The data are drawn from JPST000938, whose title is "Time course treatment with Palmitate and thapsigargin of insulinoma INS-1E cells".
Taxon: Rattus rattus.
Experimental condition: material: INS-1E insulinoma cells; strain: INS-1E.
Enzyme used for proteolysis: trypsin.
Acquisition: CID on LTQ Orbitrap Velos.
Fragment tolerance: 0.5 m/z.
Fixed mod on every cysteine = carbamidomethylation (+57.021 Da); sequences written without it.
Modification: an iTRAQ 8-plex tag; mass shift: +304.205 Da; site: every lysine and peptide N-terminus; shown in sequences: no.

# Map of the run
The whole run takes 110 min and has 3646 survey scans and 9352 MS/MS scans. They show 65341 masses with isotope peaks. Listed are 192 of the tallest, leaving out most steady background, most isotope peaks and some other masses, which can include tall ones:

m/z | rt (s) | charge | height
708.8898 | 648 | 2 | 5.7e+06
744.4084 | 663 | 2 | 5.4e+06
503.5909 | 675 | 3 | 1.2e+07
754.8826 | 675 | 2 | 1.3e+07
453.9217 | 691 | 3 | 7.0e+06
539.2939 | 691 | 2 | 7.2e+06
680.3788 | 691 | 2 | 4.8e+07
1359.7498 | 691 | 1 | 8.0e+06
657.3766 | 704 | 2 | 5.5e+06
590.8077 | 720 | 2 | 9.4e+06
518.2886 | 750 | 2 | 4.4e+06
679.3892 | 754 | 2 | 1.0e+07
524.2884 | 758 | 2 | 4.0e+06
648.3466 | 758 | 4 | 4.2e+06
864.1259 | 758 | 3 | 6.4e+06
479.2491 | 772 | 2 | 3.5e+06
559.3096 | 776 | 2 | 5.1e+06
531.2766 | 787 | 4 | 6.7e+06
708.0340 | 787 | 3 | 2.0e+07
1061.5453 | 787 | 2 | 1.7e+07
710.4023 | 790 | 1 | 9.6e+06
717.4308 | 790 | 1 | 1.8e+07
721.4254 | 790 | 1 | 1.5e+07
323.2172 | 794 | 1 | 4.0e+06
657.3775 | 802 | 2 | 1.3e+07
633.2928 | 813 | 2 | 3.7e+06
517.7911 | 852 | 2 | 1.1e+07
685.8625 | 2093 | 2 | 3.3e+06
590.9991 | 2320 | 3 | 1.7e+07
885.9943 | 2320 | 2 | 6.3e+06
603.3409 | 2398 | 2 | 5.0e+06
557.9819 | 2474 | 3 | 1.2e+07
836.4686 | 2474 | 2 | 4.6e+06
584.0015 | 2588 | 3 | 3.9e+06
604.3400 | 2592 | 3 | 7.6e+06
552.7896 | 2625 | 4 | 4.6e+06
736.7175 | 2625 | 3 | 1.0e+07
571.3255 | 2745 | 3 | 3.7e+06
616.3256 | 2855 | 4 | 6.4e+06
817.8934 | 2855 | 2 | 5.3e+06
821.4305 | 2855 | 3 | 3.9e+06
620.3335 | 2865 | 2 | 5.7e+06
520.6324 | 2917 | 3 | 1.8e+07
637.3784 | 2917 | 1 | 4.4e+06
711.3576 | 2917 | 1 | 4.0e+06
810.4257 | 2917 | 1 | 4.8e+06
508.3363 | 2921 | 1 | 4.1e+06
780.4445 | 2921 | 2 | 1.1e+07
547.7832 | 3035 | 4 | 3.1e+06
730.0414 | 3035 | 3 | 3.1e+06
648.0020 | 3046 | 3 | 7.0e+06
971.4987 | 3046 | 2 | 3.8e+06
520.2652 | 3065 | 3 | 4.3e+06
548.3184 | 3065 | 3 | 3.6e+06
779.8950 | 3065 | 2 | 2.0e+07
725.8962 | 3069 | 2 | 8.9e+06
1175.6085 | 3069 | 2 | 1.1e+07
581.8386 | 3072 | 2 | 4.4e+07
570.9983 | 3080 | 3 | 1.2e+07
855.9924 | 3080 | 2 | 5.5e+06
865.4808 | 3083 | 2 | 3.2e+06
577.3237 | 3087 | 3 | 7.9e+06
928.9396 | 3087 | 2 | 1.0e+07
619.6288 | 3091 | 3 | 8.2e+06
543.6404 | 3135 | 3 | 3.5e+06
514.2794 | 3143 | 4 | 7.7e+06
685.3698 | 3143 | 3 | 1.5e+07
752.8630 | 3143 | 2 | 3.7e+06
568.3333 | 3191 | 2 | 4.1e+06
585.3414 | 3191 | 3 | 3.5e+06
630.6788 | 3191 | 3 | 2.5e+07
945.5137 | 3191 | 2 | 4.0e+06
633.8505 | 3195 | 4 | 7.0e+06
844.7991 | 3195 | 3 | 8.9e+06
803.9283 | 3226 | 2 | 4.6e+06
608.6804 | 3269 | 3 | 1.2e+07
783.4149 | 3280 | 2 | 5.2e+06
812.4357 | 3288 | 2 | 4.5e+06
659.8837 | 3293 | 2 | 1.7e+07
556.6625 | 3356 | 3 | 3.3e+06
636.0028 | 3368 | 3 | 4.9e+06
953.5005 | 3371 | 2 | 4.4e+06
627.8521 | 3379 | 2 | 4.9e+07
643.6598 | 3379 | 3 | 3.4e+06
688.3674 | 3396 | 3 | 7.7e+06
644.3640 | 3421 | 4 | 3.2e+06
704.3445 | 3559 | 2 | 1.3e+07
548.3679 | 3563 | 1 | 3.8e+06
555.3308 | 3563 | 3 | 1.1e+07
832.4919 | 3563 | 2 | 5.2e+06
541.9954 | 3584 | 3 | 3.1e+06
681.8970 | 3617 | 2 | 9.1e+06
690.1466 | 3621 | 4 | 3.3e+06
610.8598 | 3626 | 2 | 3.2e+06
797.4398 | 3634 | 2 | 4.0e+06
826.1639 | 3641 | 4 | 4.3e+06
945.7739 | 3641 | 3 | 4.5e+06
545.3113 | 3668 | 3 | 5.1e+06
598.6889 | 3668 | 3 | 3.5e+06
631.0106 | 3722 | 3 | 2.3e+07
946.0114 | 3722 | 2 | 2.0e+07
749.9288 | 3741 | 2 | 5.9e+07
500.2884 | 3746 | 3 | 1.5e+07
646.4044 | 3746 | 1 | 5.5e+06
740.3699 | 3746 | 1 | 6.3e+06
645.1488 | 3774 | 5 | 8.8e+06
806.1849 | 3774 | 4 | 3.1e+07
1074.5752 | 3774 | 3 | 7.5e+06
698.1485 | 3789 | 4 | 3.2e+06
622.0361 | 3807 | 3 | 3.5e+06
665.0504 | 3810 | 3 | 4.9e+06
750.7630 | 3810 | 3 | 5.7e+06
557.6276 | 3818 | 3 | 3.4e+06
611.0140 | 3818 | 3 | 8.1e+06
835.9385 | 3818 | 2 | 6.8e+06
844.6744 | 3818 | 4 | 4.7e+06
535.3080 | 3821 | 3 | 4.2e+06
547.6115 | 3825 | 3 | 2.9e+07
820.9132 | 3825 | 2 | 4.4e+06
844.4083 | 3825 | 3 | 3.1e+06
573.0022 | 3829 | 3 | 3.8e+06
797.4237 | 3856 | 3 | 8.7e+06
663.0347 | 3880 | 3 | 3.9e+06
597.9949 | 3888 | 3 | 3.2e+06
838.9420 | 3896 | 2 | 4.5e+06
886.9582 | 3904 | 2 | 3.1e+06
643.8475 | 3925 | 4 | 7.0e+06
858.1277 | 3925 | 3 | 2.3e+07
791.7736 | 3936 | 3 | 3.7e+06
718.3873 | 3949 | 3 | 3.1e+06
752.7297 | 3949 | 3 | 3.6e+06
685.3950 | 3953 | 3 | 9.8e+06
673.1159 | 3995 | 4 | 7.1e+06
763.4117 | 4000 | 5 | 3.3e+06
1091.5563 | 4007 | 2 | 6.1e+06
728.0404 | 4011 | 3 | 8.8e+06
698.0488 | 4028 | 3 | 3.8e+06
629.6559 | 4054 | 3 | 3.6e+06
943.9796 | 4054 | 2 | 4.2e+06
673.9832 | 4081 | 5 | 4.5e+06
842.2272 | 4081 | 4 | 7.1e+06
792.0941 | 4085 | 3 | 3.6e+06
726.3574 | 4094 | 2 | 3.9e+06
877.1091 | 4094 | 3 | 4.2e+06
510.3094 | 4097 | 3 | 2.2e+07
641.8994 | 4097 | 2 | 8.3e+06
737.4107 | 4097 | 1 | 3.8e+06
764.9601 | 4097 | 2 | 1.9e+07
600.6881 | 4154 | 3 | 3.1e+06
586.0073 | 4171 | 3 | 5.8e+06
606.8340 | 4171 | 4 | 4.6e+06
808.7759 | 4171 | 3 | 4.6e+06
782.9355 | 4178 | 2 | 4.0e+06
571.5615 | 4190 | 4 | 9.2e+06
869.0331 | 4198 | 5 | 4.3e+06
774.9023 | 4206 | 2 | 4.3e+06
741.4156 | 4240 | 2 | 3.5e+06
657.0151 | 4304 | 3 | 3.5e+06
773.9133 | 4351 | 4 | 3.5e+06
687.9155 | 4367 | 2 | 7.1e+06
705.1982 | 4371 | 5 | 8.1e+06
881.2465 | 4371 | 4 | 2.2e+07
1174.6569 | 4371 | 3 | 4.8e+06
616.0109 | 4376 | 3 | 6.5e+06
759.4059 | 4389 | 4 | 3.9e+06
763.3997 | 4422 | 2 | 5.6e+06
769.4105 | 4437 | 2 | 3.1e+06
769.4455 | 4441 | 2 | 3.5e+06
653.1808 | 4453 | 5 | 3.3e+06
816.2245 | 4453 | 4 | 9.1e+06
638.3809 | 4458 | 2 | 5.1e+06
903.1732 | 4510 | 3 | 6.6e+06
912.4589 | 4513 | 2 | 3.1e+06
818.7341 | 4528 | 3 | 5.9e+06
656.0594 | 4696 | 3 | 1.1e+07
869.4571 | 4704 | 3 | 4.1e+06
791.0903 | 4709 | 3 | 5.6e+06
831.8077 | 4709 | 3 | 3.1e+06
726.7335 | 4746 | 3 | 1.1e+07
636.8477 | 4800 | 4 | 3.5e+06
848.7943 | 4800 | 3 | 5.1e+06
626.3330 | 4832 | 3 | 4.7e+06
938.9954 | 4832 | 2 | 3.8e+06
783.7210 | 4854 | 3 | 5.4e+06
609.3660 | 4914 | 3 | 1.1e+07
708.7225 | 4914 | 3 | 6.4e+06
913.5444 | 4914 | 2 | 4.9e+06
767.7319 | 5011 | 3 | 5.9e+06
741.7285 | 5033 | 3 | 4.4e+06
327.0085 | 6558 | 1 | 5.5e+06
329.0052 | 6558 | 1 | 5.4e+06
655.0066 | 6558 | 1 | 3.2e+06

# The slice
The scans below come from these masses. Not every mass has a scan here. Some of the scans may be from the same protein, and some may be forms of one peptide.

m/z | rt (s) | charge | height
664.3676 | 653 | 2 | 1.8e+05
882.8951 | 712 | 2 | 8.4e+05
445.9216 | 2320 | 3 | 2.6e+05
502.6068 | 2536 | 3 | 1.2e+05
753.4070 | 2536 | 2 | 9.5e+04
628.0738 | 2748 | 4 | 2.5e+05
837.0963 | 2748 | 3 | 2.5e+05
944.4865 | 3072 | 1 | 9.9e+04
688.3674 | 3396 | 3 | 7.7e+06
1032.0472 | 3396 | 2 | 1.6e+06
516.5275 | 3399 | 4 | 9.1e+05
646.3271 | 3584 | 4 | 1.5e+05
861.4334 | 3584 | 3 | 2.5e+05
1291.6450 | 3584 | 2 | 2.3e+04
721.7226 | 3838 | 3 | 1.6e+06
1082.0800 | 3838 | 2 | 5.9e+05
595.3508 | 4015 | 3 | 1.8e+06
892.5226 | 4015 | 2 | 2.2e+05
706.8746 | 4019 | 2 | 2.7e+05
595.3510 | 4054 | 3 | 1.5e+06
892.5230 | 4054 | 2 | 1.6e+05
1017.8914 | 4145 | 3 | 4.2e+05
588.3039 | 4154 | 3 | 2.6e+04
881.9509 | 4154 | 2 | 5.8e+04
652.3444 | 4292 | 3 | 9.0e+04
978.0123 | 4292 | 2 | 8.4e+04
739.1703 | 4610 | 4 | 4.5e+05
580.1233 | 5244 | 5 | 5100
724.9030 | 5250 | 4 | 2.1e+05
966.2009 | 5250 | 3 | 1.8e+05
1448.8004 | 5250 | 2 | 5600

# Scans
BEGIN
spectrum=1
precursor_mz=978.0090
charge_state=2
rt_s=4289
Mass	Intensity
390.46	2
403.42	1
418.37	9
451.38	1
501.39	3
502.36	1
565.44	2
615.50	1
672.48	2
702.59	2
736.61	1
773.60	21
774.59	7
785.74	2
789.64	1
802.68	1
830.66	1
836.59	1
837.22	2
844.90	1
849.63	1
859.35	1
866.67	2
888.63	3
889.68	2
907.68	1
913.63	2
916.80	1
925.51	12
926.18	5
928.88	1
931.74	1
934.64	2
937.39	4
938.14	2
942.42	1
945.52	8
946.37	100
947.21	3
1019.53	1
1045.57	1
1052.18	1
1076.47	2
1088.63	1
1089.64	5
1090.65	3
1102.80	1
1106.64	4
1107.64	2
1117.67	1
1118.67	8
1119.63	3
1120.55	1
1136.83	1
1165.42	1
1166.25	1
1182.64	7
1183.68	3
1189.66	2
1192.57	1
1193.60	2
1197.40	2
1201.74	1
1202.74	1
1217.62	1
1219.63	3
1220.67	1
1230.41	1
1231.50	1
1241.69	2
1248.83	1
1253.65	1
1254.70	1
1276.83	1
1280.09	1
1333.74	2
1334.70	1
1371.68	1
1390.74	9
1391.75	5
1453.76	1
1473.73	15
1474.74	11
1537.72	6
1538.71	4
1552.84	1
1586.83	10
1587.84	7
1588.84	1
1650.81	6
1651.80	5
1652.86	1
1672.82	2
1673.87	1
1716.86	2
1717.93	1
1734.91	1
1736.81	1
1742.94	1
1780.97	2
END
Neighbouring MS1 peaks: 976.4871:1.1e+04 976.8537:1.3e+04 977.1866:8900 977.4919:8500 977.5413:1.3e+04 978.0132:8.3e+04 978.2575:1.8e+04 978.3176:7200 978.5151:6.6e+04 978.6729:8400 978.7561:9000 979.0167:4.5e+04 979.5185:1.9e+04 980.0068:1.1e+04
Top candidate: IM(+15.99)GNIW(+31.99)DASLVVER (0.90)
Protein: Nuclear pore complex protein Nup155 (Nup155, P37199, Rattus norvegicus)
Fragment annotation: 773.60 -> y7; 418.37 -> b1; 1390.74 -> y12; 1182.64 -> b7; 774.59 -> y7 M+1; 1537.72 -> y13; 1391.75 -> y12 M+1; 1089.64 -> y9-17; 1538.71 -> y13 M+1; 1106.64 -> y9; 1183.68 -> b7 M+1; 1219.63 -> y10; 1090.65 -> y9-17 M+1; 888.63 -> y8; 1107.64 -> y9 M+1; 702.59 -> y6; 889.68 -> y8 M+1; 1220.67 -> y10 M+1

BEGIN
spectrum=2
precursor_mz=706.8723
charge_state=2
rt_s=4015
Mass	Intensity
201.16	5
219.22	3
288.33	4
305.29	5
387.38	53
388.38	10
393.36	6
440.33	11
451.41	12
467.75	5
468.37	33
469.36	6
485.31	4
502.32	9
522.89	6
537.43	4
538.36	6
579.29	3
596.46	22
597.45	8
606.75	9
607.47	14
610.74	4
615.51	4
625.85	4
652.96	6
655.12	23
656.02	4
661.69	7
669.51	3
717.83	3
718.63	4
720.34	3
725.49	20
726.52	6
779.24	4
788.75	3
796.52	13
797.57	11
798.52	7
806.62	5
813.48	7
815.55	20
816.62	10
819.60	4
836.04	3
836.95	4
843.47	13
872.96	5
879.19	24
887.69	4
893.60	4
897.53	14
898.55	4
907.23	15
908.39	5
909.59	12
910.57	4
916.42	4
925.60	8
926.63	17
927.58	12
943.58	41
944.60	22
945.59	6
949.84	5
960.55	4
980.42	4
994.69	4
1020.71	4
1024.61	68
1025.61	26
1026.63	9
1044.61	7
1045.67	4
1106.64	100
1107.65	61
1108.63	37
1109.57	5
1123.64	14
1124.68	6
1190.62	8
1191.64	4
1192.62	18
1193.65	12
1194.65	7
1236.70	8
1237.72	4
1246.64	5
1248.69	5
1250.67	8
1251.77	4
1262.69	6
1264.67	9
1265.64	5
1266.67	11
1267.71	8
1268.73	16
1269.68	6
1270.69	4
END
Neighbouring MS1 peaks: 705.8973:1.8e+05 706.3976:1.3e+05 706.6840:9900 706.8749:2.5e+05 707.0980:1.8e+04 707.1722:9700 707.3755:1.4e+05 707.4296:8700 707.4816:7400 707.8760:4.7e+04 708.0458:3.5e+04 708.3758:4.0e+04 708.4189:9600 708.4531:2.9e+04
Top candidate: unidentified

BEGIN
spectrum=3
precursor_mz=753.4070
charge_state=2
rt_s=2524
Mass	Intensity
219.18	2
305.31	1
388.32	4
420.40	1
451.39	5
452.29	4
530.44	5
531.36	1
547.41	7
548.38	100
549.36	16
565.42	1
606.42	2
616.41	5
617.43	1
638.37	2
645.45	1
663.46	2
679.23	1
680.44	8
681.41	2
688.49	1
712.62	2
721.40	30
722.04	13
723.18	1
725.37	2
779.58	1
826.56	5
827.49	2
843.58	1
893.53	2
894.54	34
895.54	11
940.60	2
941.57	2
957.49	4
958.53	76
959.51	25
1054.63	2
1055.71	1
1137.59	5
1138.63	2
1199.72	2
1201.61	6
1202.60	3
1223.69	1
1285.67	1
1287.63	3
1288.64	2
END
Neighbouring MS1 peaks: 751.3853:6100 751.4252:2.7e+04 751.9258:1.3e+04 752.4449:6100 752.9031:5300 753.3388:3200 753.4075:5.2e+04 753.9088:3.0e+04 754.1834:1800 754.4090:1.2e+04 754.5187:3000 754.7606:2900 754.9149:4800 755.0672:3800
Top candidate: M(+15.99)LDYDPK (0.99)
Protein: Dual specificity tyrosine-phosphorylation-regulated kinase 1A (Dyrk1a, Q63470, Rattus norvegicus)
Fragment annotation: 548.38 -> y2; 958.53 -> b5; 959.51 -> b5 M+1; 549.36 -> y2 M+1; 680.44 -> b3; 547.41 -> b2-18; 530.44 -> y2-18; 826.56 -> y4; 451.39 -> y1; 452.29 -> b1; 941.57 -> y5; 681.41 -> b3 M+1; 827.49 -> y4 M+1

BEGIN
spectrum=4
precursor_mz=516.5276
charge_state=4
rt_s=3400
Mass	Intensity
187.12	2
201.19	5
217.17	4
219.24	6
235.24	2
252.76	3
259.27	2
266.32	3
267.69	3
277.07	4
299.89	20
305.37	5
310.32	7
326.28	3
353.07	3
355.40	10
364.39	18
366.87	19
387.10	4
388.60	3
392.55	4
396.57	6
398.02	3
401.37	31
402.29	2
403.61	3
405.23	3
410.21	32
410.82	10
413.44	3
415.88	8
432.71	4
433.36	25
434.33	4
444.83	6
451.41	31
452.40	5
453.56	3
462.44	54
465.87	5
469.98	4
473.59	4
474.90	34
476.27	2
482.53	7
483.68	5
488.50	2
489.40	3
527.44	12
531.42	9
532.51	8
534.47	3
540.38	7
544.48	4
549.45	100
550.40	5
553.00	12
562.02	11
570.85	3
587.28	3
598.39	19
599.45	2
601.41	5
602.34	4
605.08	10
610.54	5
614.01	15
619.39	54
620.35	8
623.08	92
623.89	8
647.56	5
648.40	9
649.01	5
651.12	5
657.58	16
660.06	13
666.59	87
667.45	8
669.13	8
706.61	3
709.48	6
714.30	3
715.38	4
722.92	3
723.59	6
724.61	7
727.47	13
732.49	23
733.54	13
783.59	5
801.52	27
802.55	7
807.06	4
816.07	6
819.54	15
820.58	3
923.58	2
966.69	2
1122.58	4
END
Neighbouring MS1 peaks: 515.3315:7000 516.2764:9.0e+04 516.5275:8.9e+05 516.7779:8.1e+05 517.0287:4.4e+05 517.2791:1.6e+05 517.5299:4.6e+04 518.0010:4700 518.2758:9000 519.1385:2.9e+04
Top candidate: QADLSFSSPVEM(+15.99)K (0.99)
Protein: Heterogeneous nuclear ribonucleoprotein C (Hnrnpc, G3V9R8, Rattus norvegicus)
Fragment annotation: 549.45 -> y7^2+; 623.08 -> y8^2+; 666.59 -> y9^2+; 619.39 -> b3 or b9^2+; 462.44 -> y5^2+; 474.90 -> b6-18^2+; 451.41 -> y1; 801.52 -> b5-18; 433.36 -> b1; 732.49 -> b4; 299.89 -> y2^2+; 366.87 -> b4^2+; 598.39 -> y2; 364.39 -> y3^2+; 657.58 -> y9-18^2+; 819.54 -> b5; 614.01 -> y8-18^2+; 727.47 -> y3; 660.06 -> b10-18^2+; 527.44 -> b7^2+; 562.02 -> b8-18^2+; 669.13 -> b10^2+; 709.48 -> y3-18; 816.07 -> y12^2+; 452.40 -> y1 M+1; 601.41 -> b3-18; 820.58 -> b5 M+1; 722.92 -> y10^2+; 923.58 -> y5; 599.45 -> y2 M+1

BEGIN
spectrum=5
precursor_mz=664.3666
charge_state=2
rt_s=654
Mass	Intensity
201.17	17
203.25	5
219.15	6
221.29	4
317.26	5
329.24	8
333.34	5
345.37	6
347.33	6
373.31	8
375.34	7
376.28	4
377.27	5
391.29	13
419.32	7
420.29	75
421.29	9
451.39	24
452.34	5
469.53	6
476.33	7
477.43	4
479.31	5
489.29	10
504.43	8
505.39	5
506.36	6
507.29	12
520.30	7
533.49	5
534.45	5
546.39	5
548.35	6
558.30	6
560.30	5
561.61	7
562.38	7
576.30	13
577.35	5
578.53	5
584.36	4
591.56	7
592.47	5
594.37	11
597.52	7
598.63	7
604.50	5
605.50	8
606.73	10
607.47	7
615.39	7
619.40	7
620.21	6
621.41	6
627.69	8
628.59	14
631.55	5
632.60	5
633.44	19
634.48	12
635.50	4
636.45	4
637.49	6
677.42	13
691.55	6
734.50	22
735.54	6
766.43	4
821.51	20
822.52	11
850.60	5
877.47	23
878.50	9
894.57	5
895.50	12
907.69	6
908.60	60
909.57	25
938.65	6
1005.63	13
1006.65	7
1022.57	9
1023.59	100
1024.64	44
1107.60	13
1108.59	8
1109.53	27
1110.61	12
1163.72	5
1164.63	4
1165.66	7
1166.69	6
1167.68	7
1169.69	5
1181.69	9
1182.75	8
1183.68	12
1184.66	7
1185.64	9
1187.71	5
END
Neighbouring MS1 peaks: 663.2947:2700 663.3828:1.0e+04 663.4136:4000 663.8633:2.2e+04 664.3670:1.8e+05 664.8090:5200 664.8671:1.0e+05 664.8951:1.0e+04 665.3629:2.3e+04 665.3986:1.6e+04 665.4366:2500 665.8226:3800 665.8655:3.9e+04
Top candidate: DSSGPEK (0.75)
Protein: Anillin, actin binding protein (Anln, A0A8I6AE50, Rattus norvegicus), if the peptide is right
Fragment annotation: 420.29 -> b1; 908.60 -> y6; 909.57 -> y6 M+1; 451.39 -> y1; 877.47 -> b6; 734.50 -> y4; 821.51 -> y5; 633.44 -> b4-18; 677.42 -> y3; 576.30 -> b3-18; 507.29 -> b2; 594.37 -> b3; 822.52 -> y5 M+1; 489.29 -> b2-18; 878.50 -> b6 M+1; 421.29 -> b1 M+1; 562.38 -> y2-18; 735.54 -> y4 M+1; 479.31 -> a2; 452.34 -> y1 M+1

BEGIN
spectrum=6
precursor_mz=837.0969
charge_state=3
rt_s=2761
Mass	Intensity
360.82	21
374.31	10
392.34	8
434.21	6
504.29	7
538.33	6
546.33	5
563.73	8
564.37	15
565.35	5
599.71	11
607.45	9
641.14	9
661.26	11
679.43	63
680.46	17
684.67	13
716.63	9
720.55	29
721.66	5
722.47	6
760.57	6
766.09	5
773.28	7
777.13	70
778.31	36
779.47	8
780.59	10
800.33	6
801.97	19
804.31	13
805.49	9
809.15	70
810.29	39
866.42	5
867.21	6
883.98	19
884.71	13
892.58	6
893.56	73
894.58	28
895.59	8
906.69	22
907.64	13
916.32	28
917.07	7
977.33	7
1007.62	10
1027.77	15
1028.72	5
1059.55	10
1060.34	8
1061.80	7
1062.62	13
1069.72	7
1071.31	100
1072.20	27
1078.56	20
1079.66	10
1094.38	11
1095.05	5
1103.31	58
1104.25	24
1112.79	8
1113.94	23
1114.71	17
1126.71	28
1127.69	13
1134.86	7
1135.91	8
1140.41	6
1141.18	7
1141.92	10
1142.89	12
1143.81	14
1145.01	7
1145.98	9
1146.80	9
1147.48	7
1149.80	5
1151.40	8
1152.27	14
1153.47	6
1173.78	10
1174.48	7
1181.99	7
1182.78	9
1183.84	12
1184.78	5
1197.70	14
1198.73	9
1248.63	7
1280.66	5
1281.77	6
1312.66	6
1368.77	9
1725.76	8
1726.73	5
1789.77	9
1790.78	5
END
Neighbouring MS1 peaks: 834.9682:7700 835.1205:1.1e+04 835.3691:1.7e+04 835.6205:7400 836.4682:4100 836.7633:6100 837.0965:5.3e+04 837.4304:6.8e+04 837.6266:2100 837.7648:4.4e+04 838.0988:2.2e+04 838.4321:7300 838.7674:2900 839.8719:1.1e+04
Top candidate: STADVDGGASM(+15.99)AGYADLKR (0.99)
Protein: Ccdc126 protein (Ccdc126, F7ERE0, Rattus norvegicus)
Fragment annotation: 893.56 -> b6; 809.15 -> y13^2+; 679.43 -> b4; 720.55 -> y3; 894.58 -> b6 M+1; 1126.71 -> y7; 916.32 -> y15^2+; 906.69 -> y5; 360.82 -> y3^2+; 1078.56 -> b9; 680.46 -> b4 M+1; 564.37 -> b3; 1197.70 -> y8; 907.64 -> y5 M+1; 1127.69 -> y7 M+1; 1007.62 -> b8; 1079.66 -> b9 M+1; 1059.55 -> y18^2+; 780.59 -> y12^2+; 607.45 -> y2; 716.63 -> y10^2+; 1789.77 -> b16; 1198.73 -> y8 M+1; 392.34 -> b1; 1069.72 -> y6; 1312.66 -> b11; 866.42 -> y14^2+; 565.35 -> b3 M+1; 1790.78 -> b16 M+1; 721.66 -> y3 M+1; 546.33 -> b3-18

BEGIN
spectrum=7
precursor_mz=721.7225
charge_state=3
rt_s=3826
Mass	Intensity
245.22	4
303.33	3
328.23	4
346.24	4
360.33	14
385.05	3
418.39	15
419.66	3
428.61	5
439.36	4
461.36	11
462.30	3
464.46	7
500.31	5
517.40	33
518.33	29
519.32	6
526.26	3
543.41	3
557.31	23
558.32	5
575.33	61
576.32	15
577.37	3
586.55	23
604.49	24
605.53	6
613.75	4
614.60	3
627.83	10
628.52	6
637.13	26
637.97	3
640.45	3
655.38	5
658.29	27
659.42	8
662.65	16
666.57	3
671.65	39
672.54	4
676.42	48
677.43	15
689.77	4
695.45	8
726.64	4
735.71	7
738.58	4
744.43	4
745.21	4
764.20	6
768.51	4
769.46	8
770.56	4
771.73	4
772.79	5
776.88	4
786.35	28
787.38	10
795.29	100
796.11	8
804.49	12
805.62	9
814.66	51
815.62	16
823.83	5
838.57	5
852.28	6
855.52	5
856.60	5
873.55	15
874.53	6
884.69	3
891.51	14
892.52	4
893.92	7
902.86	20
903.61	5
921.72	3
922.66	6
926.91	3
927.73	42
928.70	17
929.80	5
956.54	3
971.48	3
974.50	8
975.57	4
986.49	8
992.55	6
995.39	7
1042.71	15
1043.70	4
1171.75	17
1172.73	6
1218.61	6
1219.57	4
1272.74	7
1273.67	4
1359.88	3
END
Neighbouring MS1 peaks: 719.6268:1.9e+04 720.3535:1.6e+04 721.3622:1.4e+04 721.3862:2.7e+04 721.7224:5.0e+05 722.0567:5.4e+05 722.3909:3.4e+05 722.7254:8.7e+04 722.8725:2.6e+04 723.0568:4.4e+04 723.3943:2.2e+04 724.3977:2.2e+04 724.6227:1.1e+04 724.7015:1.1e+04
Top candidate: IVSPLIDETSQTGGTGQR (0.99)
Protein: Dual specificity calcium/calmodulin-dependent 3',5'-cyclic nucleotide phosphodiesterase 1C (Pde1c, Q63421, Rattus norvegicus)
Fragment annotation: 795.29 -> b12^2+; 575.33 -> y6; 814.66 -> b5 or b13-18^2+; 676.42 -> y7; 927.73 -> b6; 671.65 -> b10-18^2+; 517.40 -> b2; 518.33 -> y5; 637.13 -> b9^2+; 604.49 -> b3; 586.55 -> b3-18 or b8^2+; 557.31 -> y6-18; 902.86 -> b15^2+; 928.70 -> b6 M+1; 1171.75 -> b8; 418.39 -> b1; 1042.71 -> b7; 576.32 -> y6 M+1; 873.55 -> y17^2+; 677.43 -> y7 M+1; 360.33 -> y3; 891.51 -> y9; 804.49 -> y8; 461.36 -> y4; 974.50 -> y10-18; 1272.74 -> b9; 519.32 -> y5 M+1; 992.55 -> y10; 605.53 -> b3 M+1; 1172.73 -> b8 M+1; 500.31 -> y5-18; 892.52 -> y9 M+1; 1273.67 -> b9 M+1; 1043.70 -> b7 M+1; 1359.88 -> b10; 303.33 -> y2; 462.30 -> y4 M+1

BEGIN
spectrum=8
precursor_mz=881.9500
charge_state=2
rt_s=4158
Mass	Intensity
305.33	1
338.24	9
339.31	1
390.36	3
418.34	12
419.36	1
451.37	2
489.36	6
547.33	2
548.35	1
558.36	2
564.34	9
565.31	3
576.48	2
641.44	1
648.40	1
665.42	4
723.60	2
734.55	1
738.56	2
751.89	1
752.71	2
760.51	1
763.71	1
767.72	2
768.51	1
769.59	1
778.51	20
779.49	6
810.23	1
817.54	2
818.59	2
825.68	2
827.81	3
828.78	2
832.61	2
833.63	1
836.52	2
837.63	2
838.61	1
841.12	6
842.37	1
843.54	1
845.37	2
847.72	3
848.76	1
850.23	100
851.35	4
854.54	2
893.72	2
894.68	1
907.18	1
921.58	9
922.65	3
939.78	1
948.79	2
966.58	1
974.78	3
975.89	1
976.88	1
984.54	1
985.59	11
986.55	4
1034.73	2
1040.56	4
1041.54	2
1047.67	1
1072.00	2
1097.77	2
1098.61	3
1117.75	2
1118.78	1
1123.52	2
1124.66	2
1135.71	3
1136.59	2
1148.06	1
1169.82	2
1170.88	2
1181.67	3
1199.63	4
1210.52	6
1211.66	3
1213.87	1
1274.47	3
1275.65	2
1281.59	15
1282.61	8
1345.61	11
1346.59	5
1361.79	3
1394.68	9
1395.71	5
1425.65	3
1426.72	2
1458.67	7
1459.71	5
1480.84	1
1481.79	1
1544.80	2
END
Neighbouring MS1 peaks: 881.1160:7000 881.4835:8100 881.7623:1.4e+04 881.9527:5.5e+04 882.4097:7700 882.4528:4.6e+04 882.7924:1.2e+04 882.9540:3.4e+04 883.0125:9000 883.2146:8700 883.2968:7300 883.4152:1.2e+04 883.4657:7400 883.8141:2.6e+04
Top candidate: IASM(+15.99)FDLTPEYR (0.99)
Protein: Dedicator of cytokinesis 8 (Dock8, A0A8I6A829, Rattus norvegicus)
Fragment annotation: 778.51 -> y6; 418.34 -> b1; 985.59 -> b6; 1345.61 -> y11; 338.24 -> y2; 564.34 -> y4; 489.36 -> b2; 779.49 -> y6 M+1; 1346.59 -> y11 M+1; 986.55 -> b6 M+1; 665.42 -> y5; 1040.56 -> y8; 1199.63 -> b8; 1181.67 -> b8-18; 1098.61 -> b7; 565.31 -> y4 M+1; 1425.65 -> b10; 390.36 -> a1; 547.33 -> y4-17; 1041.54 -> y8 M+1; 1426.72 -> b10 M+1; 419.36 -> b1 M+1

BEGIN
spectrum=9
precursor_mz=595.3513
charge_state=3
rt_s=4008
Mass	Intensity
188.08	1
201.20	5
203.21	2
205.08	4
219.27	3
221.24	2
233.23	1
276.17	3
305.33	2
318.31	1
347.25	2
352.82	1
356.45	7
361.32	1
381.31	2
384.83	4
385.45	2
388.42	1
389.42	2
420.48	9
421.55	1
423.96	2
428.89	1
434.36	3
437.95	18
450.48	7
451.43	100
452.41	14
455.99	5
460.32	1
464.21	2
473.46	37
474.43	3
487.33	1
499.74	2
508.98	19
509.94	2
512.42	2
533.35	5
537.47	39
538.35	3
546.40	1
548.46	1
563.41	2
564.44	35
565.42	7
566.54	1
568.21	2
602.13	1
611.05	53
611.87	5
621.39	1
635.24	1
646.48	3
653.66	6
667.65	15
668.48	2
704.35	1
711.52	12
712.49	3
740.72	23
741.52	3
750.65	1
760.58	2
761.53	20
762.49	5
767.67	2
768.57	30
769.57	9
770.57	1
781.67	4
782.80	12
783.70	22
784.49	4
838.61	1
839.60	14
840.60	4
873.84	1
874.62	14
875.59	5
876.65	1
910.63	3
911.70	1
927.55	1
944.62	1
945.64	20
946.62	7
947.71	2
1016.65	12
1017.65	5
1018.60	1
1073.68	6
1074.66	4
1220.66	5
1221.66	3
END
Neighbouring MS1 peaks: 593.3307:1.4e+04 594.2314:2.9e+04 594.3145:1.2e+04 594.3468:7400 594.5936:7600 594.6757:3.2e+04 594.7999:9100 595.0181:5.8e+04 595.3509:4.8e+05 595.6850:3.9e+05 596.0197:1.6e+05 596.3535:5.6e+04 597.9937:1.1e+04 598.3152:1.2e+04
Top candidate: EVLDIAAGM(+15.99)IK (0.99)
Protein: Methionine aminopeptidase (Metap1, D3ZE72, Rattus norvegicus)
Fragment annotation: 451.43 -> y1; 611.05 -> b9^2+; 537.47 -> b8^2+; 473.46 -> b6^2+; 564.44 -> y2; 768.57 -> y4; 761.53 -> b4; 945.64 -> b6; 508.98 -> b7^2+; 437.95 -> b5^2+; 667.65 -> b10^2+; 874.62 -> b5; 452.41 -> y1 M+1; 839.60 -> y5; 1016.65 -> b7; 711.52 -> y3; 769.57 -> y4 M+1; 420.48 -> y5^2+; 565.42 -> y2 M+1; 356.45 -> y3^2+; 946.62 -> b6 M+1; 1073.68 -> b8; 762.49 -> b4 M+1; 533.35 -> b2; 875.59 -> b5 M+1; 455.99 -> y6^2+; 1017.65 -> b7 M+1; 1220.66 -> b9; 384.83 -> y4^2+; 840.60 -> y5 M+1; 1074.66 -> b8 M+1; 646.48 -> b3; 712.49 -> y3 M+1; 910.63 -> y6; 1221.66 -> b9 M+1; 911.70 -> y6 M+1

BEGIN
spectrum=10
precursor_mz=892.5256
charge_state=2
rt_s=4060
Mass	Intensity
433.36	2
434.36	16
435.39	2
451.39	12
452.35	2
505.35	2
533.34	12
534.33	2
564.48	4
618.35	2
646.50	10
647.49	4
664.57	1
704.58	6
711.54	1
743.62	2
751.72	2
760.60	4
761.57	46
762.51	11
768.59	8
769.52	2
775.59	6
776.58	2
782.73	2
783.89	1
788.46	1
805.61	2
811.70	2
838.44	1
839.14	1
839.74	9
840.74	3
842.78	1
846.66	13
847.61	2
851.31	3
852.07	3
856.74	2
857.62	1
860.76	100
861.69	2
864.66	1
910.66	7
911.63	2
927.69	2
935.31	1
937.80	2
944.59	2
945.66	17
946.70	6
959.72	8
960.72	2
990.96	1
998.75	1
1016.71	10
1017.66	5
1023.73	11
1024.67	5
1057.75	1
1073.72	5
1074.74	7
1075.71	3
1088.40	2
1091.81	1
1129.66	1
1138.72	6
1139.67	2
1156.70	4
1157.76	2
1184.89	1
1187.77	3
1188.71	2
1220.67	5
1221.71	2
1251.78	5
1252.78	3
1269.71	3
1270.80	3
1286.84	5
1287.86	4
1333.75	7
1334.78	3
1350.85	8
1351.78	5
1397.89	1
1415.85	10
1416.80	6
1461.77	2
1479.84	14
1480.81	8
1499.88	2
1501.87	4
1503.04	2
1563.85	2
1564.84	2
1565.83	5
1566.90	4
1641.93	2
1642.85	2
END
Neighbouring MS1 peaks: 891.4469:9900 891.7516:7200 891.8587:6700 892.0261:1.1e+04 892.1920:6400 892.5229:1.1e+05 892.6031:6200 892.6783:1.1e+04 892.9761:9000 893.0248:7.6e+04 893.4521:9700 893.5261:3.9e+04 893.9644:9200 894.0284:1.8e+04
Same neutral mass as scan 9, at another charge. Recurring here: that scan's b8, b9, y1, y2, y3, y4, y5 and y6.
Top candidate: EVLDIAAGM(+15.99)IK (0.99)
Protein: Methionine aminopeptidase (Metap1, D3ZE72, Rattus norvegicus)
Fragment annotation: 761.57 -> b4; 945.66 -> b6; 434.36 -> b1; 846.66 -> a5; 533.34 -> b2; 451.39 -> y1; 1023.73 -> y7; 762.51 -> b4 M+1; 646.50 -> b3; 1016.71 -> b7; 839.74 -> y5; 768.59 -> y4; 1350.85 -> y10; 910.66 -> y6; 1333.75 -> b10; 1138.72 -> y8; 946.70 -> b6 M+1; 1251.78 -> y9; 1073.72 -> b8; 1351.78 -> y10 M+1; 1024.67 -> y7 M+1; 1220.67 -> b9; 1017.66 -> b7 M+1; 647.49 -> b3 M+1; 564.48 -> y2; 1334.78 -> b10 M+1; 840.74 -> y5 M+1; 1252.78 -> y9 M+1; 505.35 -> a2; 1139.67 -> y8 M+1; 911.63 -> y6 M+1; 743.62 -> b4-18; 1221.71 -> b9 M+1; 452.35 -> y1 M+1; 769.52 -> y4 M+1; 435.39 -> b1 M+1; 534.33 -> b2 M+1; 711.54 -> y3

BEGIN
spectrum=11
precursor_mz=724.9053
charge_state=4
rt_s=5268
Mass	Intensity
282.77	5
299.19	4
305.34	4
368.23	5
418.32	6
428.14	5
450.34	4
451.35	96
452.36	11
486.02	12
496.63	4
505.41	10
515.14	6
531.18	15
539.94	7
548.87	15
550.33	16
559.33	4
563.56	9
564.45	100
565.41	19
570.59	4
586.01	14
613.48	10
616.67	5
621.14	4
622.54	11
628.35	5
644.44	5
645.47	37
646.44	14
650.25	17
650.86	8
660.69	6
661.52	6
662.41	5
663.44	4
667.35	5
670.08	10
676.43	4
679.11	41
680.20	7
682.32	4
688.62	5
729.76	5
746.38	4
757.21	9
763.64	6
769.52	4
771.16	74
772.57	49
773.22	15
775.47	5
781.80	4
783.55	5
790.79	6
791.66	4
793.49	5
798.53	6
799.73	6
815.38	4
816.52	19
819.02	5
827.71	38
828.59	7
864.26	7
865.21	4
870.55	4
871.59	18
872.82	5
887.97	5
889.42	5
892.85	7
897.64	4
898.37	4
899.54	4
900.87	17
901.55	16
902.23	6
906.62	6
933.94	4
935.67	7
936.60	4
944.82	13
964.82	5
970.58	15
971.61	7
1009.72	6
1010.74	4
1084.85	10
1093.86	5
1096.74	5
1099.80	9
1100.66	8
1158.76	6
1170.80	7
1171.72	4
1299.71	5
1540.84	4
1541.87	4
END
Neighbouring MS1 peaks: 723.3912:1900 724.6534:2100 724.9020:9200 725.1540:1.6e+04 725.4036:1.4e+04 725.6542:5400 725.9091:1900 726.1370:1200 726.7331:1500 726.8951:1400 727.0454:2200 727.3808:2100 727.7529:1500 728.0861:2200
Top candidate: LLNPEVEAEQILM(+15.99)SPNSFIK (0.99)
Protein: Nuclear pore membrane glycoprotein 210 (Nup210, P11654, Rattus norvegicus)
Fragment annotation: 564.45 -> y2; 451.35 -> y1; 771.16 -> b11^2+; 679.11 -> y9^2+; 827.71 -> b12^2+; 645.47 -> b3; 565.41 -> y2 M+1; 871.59 -> b5; 900.87 -> b13^2+; 550.33 -> b7^2+; 548.87 -> y7^2+; 970.58 -> b6; 586.01 -> b8^2+; 646.44 -> b3 M+1; 944.82 -> b14^2+; 486.02 -> b6^2+; 622.54 -> y8^2+; 452.36 -> y1 M+1; 1084.85 -> b17-18^2+; 505.41 -> y6^2+; 1099.80 -> b7; 971.61 -> b6 M+1; 1170.80 -> b8; 1009.72 -> y6; 418.32 -> b1; 798.53 -> y4; 1299.71 -> b9; 1096.74 -> y7; 282.77 -> y2^2+; 1540.84 -> b11; 899.54 -> y13^2+; 1010.74 -> y6 M+1; 1171.72 -> b8 M+1; 1541.87 -> b11 M+1

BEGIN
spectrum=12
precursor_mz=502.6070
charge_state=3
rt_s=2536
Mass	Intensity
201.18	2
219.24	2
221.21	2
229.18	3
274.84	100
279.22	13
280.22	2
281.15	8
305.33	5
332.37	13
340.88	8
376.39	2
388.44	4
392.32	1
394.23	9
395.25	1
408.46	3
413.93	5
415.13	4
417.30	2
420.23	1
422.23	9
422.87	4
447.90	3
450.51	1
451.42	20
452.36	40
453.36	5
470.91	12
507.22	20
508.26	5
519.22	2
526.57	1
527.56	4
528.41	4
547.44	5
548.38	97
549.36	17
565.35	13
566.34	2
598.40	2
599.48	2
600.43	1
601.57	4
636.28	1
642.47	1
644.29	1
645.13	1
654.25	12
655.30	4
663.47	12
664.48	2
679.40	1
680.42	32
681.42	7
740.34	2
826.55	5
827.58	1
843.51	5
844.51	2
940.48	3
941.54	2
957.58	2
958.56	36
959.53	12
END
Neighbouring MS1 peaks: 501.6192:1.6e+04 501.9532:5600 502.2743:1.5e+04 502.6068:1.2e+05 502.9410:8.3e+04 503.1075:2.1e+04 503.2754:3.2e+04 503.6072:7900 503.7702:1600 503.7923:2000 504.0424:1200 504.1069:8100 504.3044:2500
The same neutral mass as scan 3, at another charge and at about the same time. The peaks in common include scan 3's b1, b3, b5, y1, y2 and y4.
Top candidate: M(+15.99)LDYDPK (0.99)
Protein: Dual specificity tyrosine-phosphorylation-regulated kinase 1A (Dyrk1a, Q63470, Rattus norvegicus)
Fragment annotation: 274.84 -> y2^2+; 548.38 -> y2; 452.36 -> b1; 958.56 -> b5; 680.42 -> b3; 451.42 -> y1; 549.36 -> y2 M+1; 332.37 -> y3^2+; 565.35 -> b2; 959.53 -> b5 M+1; 470.91 -> b5-18^2+; 663.47 -> y3; 422.23 -> b4^2+; 340.88 -> b3^2+; 681.42 -> b3 M+1; 843.51 -> b4; 547.44 -> b2-18; 826.55 -> y4; 453.36 -> b1 M+1; 940.48 -> b5-18; 566.34 -> b2 M+1; 664.48 -> y3 M+1; 844.51 -> b4 M+1; 827.58 -> y4 M+1

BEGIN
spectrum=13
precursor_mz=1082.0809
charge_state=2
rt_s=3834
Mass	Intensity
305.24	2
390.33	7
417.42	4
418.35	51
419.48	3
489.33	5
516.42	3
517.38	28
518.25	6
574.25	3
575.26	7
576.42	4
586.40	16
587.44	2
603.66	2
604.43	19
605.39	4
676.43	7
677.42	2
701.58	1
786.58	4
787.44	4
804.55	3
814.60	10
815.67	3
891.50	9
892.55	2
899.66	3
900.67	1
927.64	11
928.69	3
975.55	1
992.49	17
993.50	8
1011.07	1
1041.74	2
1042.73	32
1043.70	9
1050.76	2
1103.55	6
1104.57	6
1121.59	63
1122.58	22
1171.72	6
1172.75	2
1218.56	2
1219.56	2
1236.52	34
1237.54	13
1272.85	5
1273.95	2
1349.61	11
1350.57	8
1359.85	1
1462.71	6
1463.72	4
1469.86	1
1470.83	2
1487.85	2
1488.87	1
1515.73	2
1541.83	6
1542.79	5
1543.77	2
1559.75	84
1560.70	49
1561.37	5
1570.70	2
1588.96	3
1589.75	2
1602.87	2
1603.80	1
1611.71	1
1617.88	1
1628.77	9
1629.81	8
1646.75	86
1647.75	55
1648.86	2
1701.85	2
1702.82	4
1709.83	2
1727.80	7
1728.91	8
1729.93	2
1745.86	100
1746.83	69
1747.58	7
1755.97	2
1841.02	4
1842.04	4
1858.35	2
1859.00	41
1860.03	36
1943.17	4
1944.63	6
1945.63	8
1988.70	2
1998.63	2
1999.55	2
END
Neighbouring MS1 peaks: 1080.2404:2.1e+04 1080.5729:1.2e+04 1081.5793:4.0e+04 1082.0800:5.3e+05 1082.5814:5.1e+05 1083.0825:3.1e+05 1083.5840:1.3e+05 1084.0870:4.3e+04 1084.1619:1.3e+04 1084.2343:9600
Same neutral mass as scan 7, in a different charge state and at about the same time. The peaks in common include scan 7's b9, b10, y5, y6, y7, y8, y9 and y10.
Top candidate: IVSPLIDETSQTGGTGQR (0.99)
Protein: Dual specificity calcium/calmodulin-dependent 3',5'-cyclic nucleotide phosphodiesterase 1C (Pde1c, Q63421, Rattus norvegicus)
Fragment annotation: 1745.86 -> y17; 1646.75 -> y16; 1559.75 -> y15; 1746.83 -> y17 M+1; 1121.59 -> y11; 1647.75 -> y16 M+1; 418.35 -> b1; 1560.70 -> y15 M+1; 1236.52 -> y12; 1042.73 -> b7; 517.38 -> b2; 1122.58 -> y11 M+1; 604.43 -> b3; 992.49 -> y10; 586.40 -> b3-18; 1237.54 -> y12 M+1; 927.64 -> b6; 1349.61 -> y13; 814.60 -> b5; 1043.70 -> b7 M+1; 891.50 -> y9; 1628.77 -> y16-18; 993.50 -> y10 M+1; 1728.91 -> y17-17; 1350.57 -> y13 M+1; 390.33 -> a1; 676.43 -> y7; 575.26 -> y6; 1727.80 -> y17-18; 1104.57 -> y11-17; 1171.72 -> b8; 1462.71 -> y14; 1103.55 -> y11-18; 1541.83 -> y15-18; 518.25 -> y5; 489.33 -> a2; 1272.85 -> b9; 605.39 -> b3 M+1; 1702.82 -> b14; 1463.72 -> y14 M+1; 786.58 -> a5; 899.66 -> a6; 815.67 -> b5 M+1; 1588.96 -> b12; 804.55 -> y8; 419.48 -> b1 M+1; 928.69 -> b6 M+1; 1218.56 -> y12-18; 1487.85 -> b11; 1729.93 -> y17-17 M+1; 892.55 -> y9 M+1; 1172.75 -> b8 M+1; 587.44 -> b3-18 M+1; 1470.83 -> b11-17; 677.42 -> y7 M+1; 1273.95 -> b9 M+1; 1488.87 -> b11 M+1; 1359.85 -> b10; 1469.86 -> b11-18

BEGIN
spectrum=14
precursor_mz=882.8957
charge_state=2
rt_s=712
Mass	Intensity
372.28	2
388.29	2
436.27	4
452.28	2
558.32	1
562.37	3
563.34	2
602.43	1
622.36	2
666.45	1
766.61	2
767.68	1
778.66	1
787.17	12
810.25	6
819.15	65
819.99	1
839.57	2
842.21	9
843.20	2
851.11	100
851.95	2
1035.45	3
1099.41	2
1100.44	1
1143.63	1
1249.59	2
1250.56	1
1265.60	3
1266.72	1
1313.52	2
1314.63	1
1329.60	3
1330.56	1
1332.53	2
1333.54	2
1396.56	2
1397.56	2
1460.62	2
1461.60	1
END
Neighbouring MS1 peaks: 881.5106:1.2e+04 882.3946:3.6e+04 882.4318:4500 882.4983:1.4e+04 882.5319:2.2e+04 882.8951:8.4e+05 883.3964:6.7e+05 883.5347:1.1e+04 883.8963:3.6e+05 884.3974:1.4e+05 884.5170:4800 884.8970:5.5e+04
Top candidate: unknown

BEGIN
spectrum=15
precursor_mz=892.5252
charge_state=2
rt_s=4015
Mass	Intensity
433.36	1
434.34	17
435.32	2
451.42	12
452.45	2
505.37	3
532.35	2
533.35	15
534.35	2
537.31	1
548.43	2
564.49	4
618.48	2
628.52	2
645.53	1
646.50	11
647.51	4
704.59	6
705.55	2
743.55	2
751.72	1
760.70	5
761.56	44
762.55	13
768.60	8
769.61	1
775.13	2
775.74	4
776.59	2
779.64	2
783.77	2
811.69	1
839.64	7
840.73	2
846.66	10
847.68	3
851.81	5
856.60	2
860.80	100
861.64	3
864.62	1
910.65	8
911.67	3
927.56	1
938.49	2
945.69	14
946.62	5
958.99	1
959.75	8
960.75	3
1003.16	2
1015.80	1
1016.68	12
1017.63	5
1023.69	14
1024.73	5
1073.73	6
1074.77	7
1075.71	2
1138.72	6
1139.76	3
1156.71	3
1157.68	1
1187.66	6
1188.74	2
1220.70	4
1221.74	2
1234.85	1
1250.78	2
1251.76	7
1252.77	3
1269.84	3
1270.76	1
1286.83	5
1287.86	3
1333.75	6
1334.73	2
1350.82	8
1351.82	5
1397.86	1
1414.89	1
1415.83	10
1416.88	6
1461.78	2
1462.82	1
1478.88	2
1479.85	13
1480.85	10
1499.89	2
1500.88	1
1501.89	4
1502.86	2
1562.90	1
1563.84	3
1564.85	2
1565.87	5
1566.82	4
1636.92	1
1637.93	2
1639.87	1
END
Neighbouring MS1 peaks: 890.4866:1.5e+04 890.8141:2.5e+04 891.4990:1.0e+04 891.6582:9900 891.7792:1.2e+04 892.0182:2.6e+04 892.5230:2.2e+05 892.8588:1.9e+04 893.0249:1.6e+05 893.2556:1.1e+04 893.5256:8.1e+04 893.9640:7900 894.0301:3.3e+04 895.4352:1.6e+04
The same precursor as scan 10. The peaks in common include scan 10's y2, y4, y5, y6, y7, y8, y9 and y10.
Top candidate: EVLDIAAGM(+15.99)IK (0.99)
Protein: Methionine aminopeptidase (Metap1, D3ZE72, Rattus norvegicus)
Fragment annotation: 761.56 -> b4; 434.34 -> b1; 533.35 -> b2; 945.69 -> b6; 1023.69 -> y7; 762.55 -> b4 M+1; 1016.68 -> b7; 451.42 -> y1; 646.50 -> b3; 846.66 -> a5; 1350.82 -> y10; 910.65 -> y6; 768.60 -> y4; 839.64 -> y5; 1251.76 -> y9; 1333.75 -> b10; 1138.72 -> y8; 1073.73 -> b8; 946.62 -> b6 M+1; 1351.82 -> y10 M+1; 1024.73 -> y7 M+1; 1017.63 -> b7 M+1; 1220.70 -> b9; 564.49 -> y2; 647.51 -> b3 M+1; 1139.76 -> y8 M+1; 1252.77 -> y9 M+1; 505.37 -> a2; 911.67 -> y6 M+1; 534.35 -> b2 M+1; 1334.73 -> b10 M+1; 1221.74 -> b9 M+1; 618.48 -> a3; 452.45 -> y1 M+1; 840.73 -> y5 M+1; 435.32 -> b1 M+1; 769.61 -> y4 M+1

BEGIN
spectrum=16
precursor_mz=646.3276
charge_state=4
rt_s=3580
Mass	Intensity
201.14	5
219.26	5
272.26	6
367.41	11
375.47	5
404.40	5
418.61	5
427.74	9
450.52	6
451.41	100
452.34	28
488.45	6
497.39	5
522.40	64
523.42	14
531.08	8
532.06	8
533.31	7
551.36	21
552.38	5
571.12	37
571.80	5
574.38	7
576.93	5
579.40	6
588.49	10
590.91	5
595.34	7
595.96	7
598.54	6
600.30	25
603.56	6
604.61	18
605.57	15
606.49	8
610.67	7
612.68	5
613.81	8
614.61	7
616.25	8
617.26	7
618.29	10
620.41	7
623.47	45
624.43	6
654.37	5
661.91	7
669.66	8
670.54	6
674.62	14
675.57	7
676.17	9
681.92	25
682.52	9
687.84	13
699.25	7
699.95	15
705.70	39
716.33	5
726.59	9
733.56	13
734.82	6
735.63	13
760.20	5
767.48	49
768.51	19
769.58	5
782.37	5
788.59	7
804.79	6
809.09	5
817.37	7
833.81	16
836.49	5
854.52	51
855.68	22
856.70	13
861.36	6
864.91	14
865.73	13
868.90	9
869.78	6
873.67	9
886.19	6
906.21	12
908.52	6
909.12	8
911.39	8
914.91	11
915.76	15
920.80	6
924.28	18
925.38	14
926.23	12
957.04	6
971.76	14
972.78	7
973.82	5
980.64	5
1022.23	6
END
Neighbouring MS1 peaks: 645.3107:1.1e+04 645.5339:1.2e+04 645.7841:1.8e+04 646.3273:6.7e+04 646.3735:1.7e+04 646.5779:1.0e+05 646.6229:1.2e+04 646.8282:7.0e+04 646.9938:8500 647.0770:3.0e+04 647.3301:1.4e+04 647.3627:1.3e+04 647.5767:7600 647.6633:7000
Top candidate: M(+15.99)VSESPQM(+15.99)NEFETLTAK (0.99)
Protein: Kinesin-like protein KIF21A (Kif21a, D3ZCG2, Rattus norvegicus)
Fragment annotation: 451.41 -> y1; 522.40 -> y2; 854.52 -> b5; 767.48 -> b4; 623.47 -> y3; 855.68 -> b5 M+1; 551.36 -> b2; 768.51 -> b4 M+1; 924.28 -> b13^2+; 971.76 -> b14-18^2+; 735.63 -> b10^2+; 873.67 -> b12^2+; 726.59 -> b10-18^2+; 620.41 -> b3-18; 908.52 -> y13^2+; 624.43 -> y3 M+1; 552.38 -> b2 M+1; 836.49 -> b5-18

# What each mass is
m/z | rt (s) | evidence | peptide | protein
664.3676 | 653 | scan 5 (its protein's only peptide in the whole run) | DSSGPEK (uncertain) | Anln, if the peptide is right (rests on one peptide)
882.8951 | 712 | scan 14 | unassigned | -
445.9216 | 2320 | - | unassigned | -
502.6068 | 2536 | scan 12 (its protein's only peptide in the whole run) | M(+15.99)LDYDPK | Dyrk1a (rests on one peptide)
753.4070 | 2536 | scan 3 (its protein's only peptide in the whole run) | M(+15.99)LDYDPK | Dyrk1a (rests on one peptide)
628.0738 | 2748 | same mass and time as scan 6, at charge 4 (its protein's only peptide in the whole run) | STADVDGGASM(+15.99)AGYADLKR | Ccdc126 (rests on one peptide)
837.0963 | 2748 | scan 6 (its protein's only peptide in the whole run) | STADVDGGASM(+15.99)AGYADLKR | Ccdc126 (rests on one peptide)
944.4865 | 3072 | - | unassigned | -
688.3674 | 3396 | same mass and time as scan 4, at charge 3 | QADLSFSSPVEM(+15.99)K | Hnrnpc
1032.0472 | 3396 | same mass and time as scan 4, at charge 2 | QADLSFSSPVEM(+15.99)K | Hnrnpc
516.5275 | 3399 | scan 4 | QADLSFSSPVEM(+15.99)K | Hnrnpc
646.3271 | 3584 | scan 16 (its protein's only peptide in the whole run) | M(+15.99)VSESPQM(+15.99)NEFETLTAK | Kif21a (rests on one peptide)
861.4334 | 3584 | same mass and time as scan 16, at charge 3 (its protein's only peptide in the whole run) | M(+15.99)VSESPQM(+15.99)NEFETLTAK | Kif21a (rests on one peptide)
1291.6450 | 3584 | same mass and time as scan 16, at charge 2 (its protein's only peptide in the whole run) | M(+15.99)VSESPQM(+15.99)NEFETLTAK | Kif21a (rests on one peptide)
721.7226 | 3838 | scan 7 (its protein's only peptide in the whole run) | IVSPLIDETSQTGGTGQR | Pde1c (rests on one peptide)
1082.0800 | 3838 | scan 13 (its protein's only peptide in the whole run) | IVSPLIDETSQTGGTGQR | Pde1c (rests on one peptide)
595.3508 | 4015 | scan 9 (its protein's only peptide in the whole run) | EVLDIAAGM(+15.99)IK | Metap1 (rests on one peptide)
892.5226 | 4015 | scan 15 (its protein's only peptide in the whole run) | EVLDIAAGM(+15.99)IK | Metap1 (rests on one peptide)
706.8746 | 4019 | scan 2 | unassigned | -
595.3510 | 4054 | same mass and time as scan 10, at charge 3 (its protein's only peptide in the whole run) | EVLDIAAGM(+15.99)IK | Metap1 (rests on one peptide)
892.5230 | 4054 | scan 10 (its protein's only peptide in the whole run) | EVLDIAAGM(+15.99)IK | Metap1 (rests on one peptide)
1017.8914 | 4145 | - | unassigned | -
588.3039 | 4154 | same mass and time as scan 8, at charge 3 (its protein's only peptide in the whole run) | IASM(+15.99)FDLTPEYR | Dock8 (rests on one peptide)
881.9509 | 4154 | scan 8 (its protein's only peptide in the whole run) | IASM(+15.99)FDLTPEYR | Dock8 (rests on one peptide)
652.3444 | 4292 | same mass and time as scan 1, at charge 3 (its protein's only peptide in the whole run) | IM(+15.99)GNIW(+31.99)DASLVVER | Nup155 (rests on one peptide)
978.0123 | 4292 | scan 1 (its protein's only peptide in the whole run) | IM(+15.99)GNIW(+31.99)DASLVVER | Nup155 (rests on one peptide)
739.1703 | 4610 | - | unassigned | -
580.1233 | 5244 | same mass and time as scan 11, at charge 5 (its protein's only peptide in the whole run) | LLNPEVEAEQILM(+15.99)SPNSFIK | Nup210 (rests on one peptide)
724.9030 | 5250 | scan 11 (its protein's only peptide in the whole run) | LLNPEVEAEQILM(+15.99)SPNSFIK | Nup210 (rests on one peptide)
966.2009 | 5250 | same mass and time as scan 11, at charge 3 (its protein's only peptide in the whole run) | LLNPEVEAEQILM(+15.99)SPNSFIK | Nup210 (rests on one peptide)
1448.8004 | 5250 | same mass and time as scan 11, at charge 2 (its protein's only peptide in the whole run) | LLNPEVEAEQILM(+15.99)SPNSFIK | Nup210 (rests on one peptide)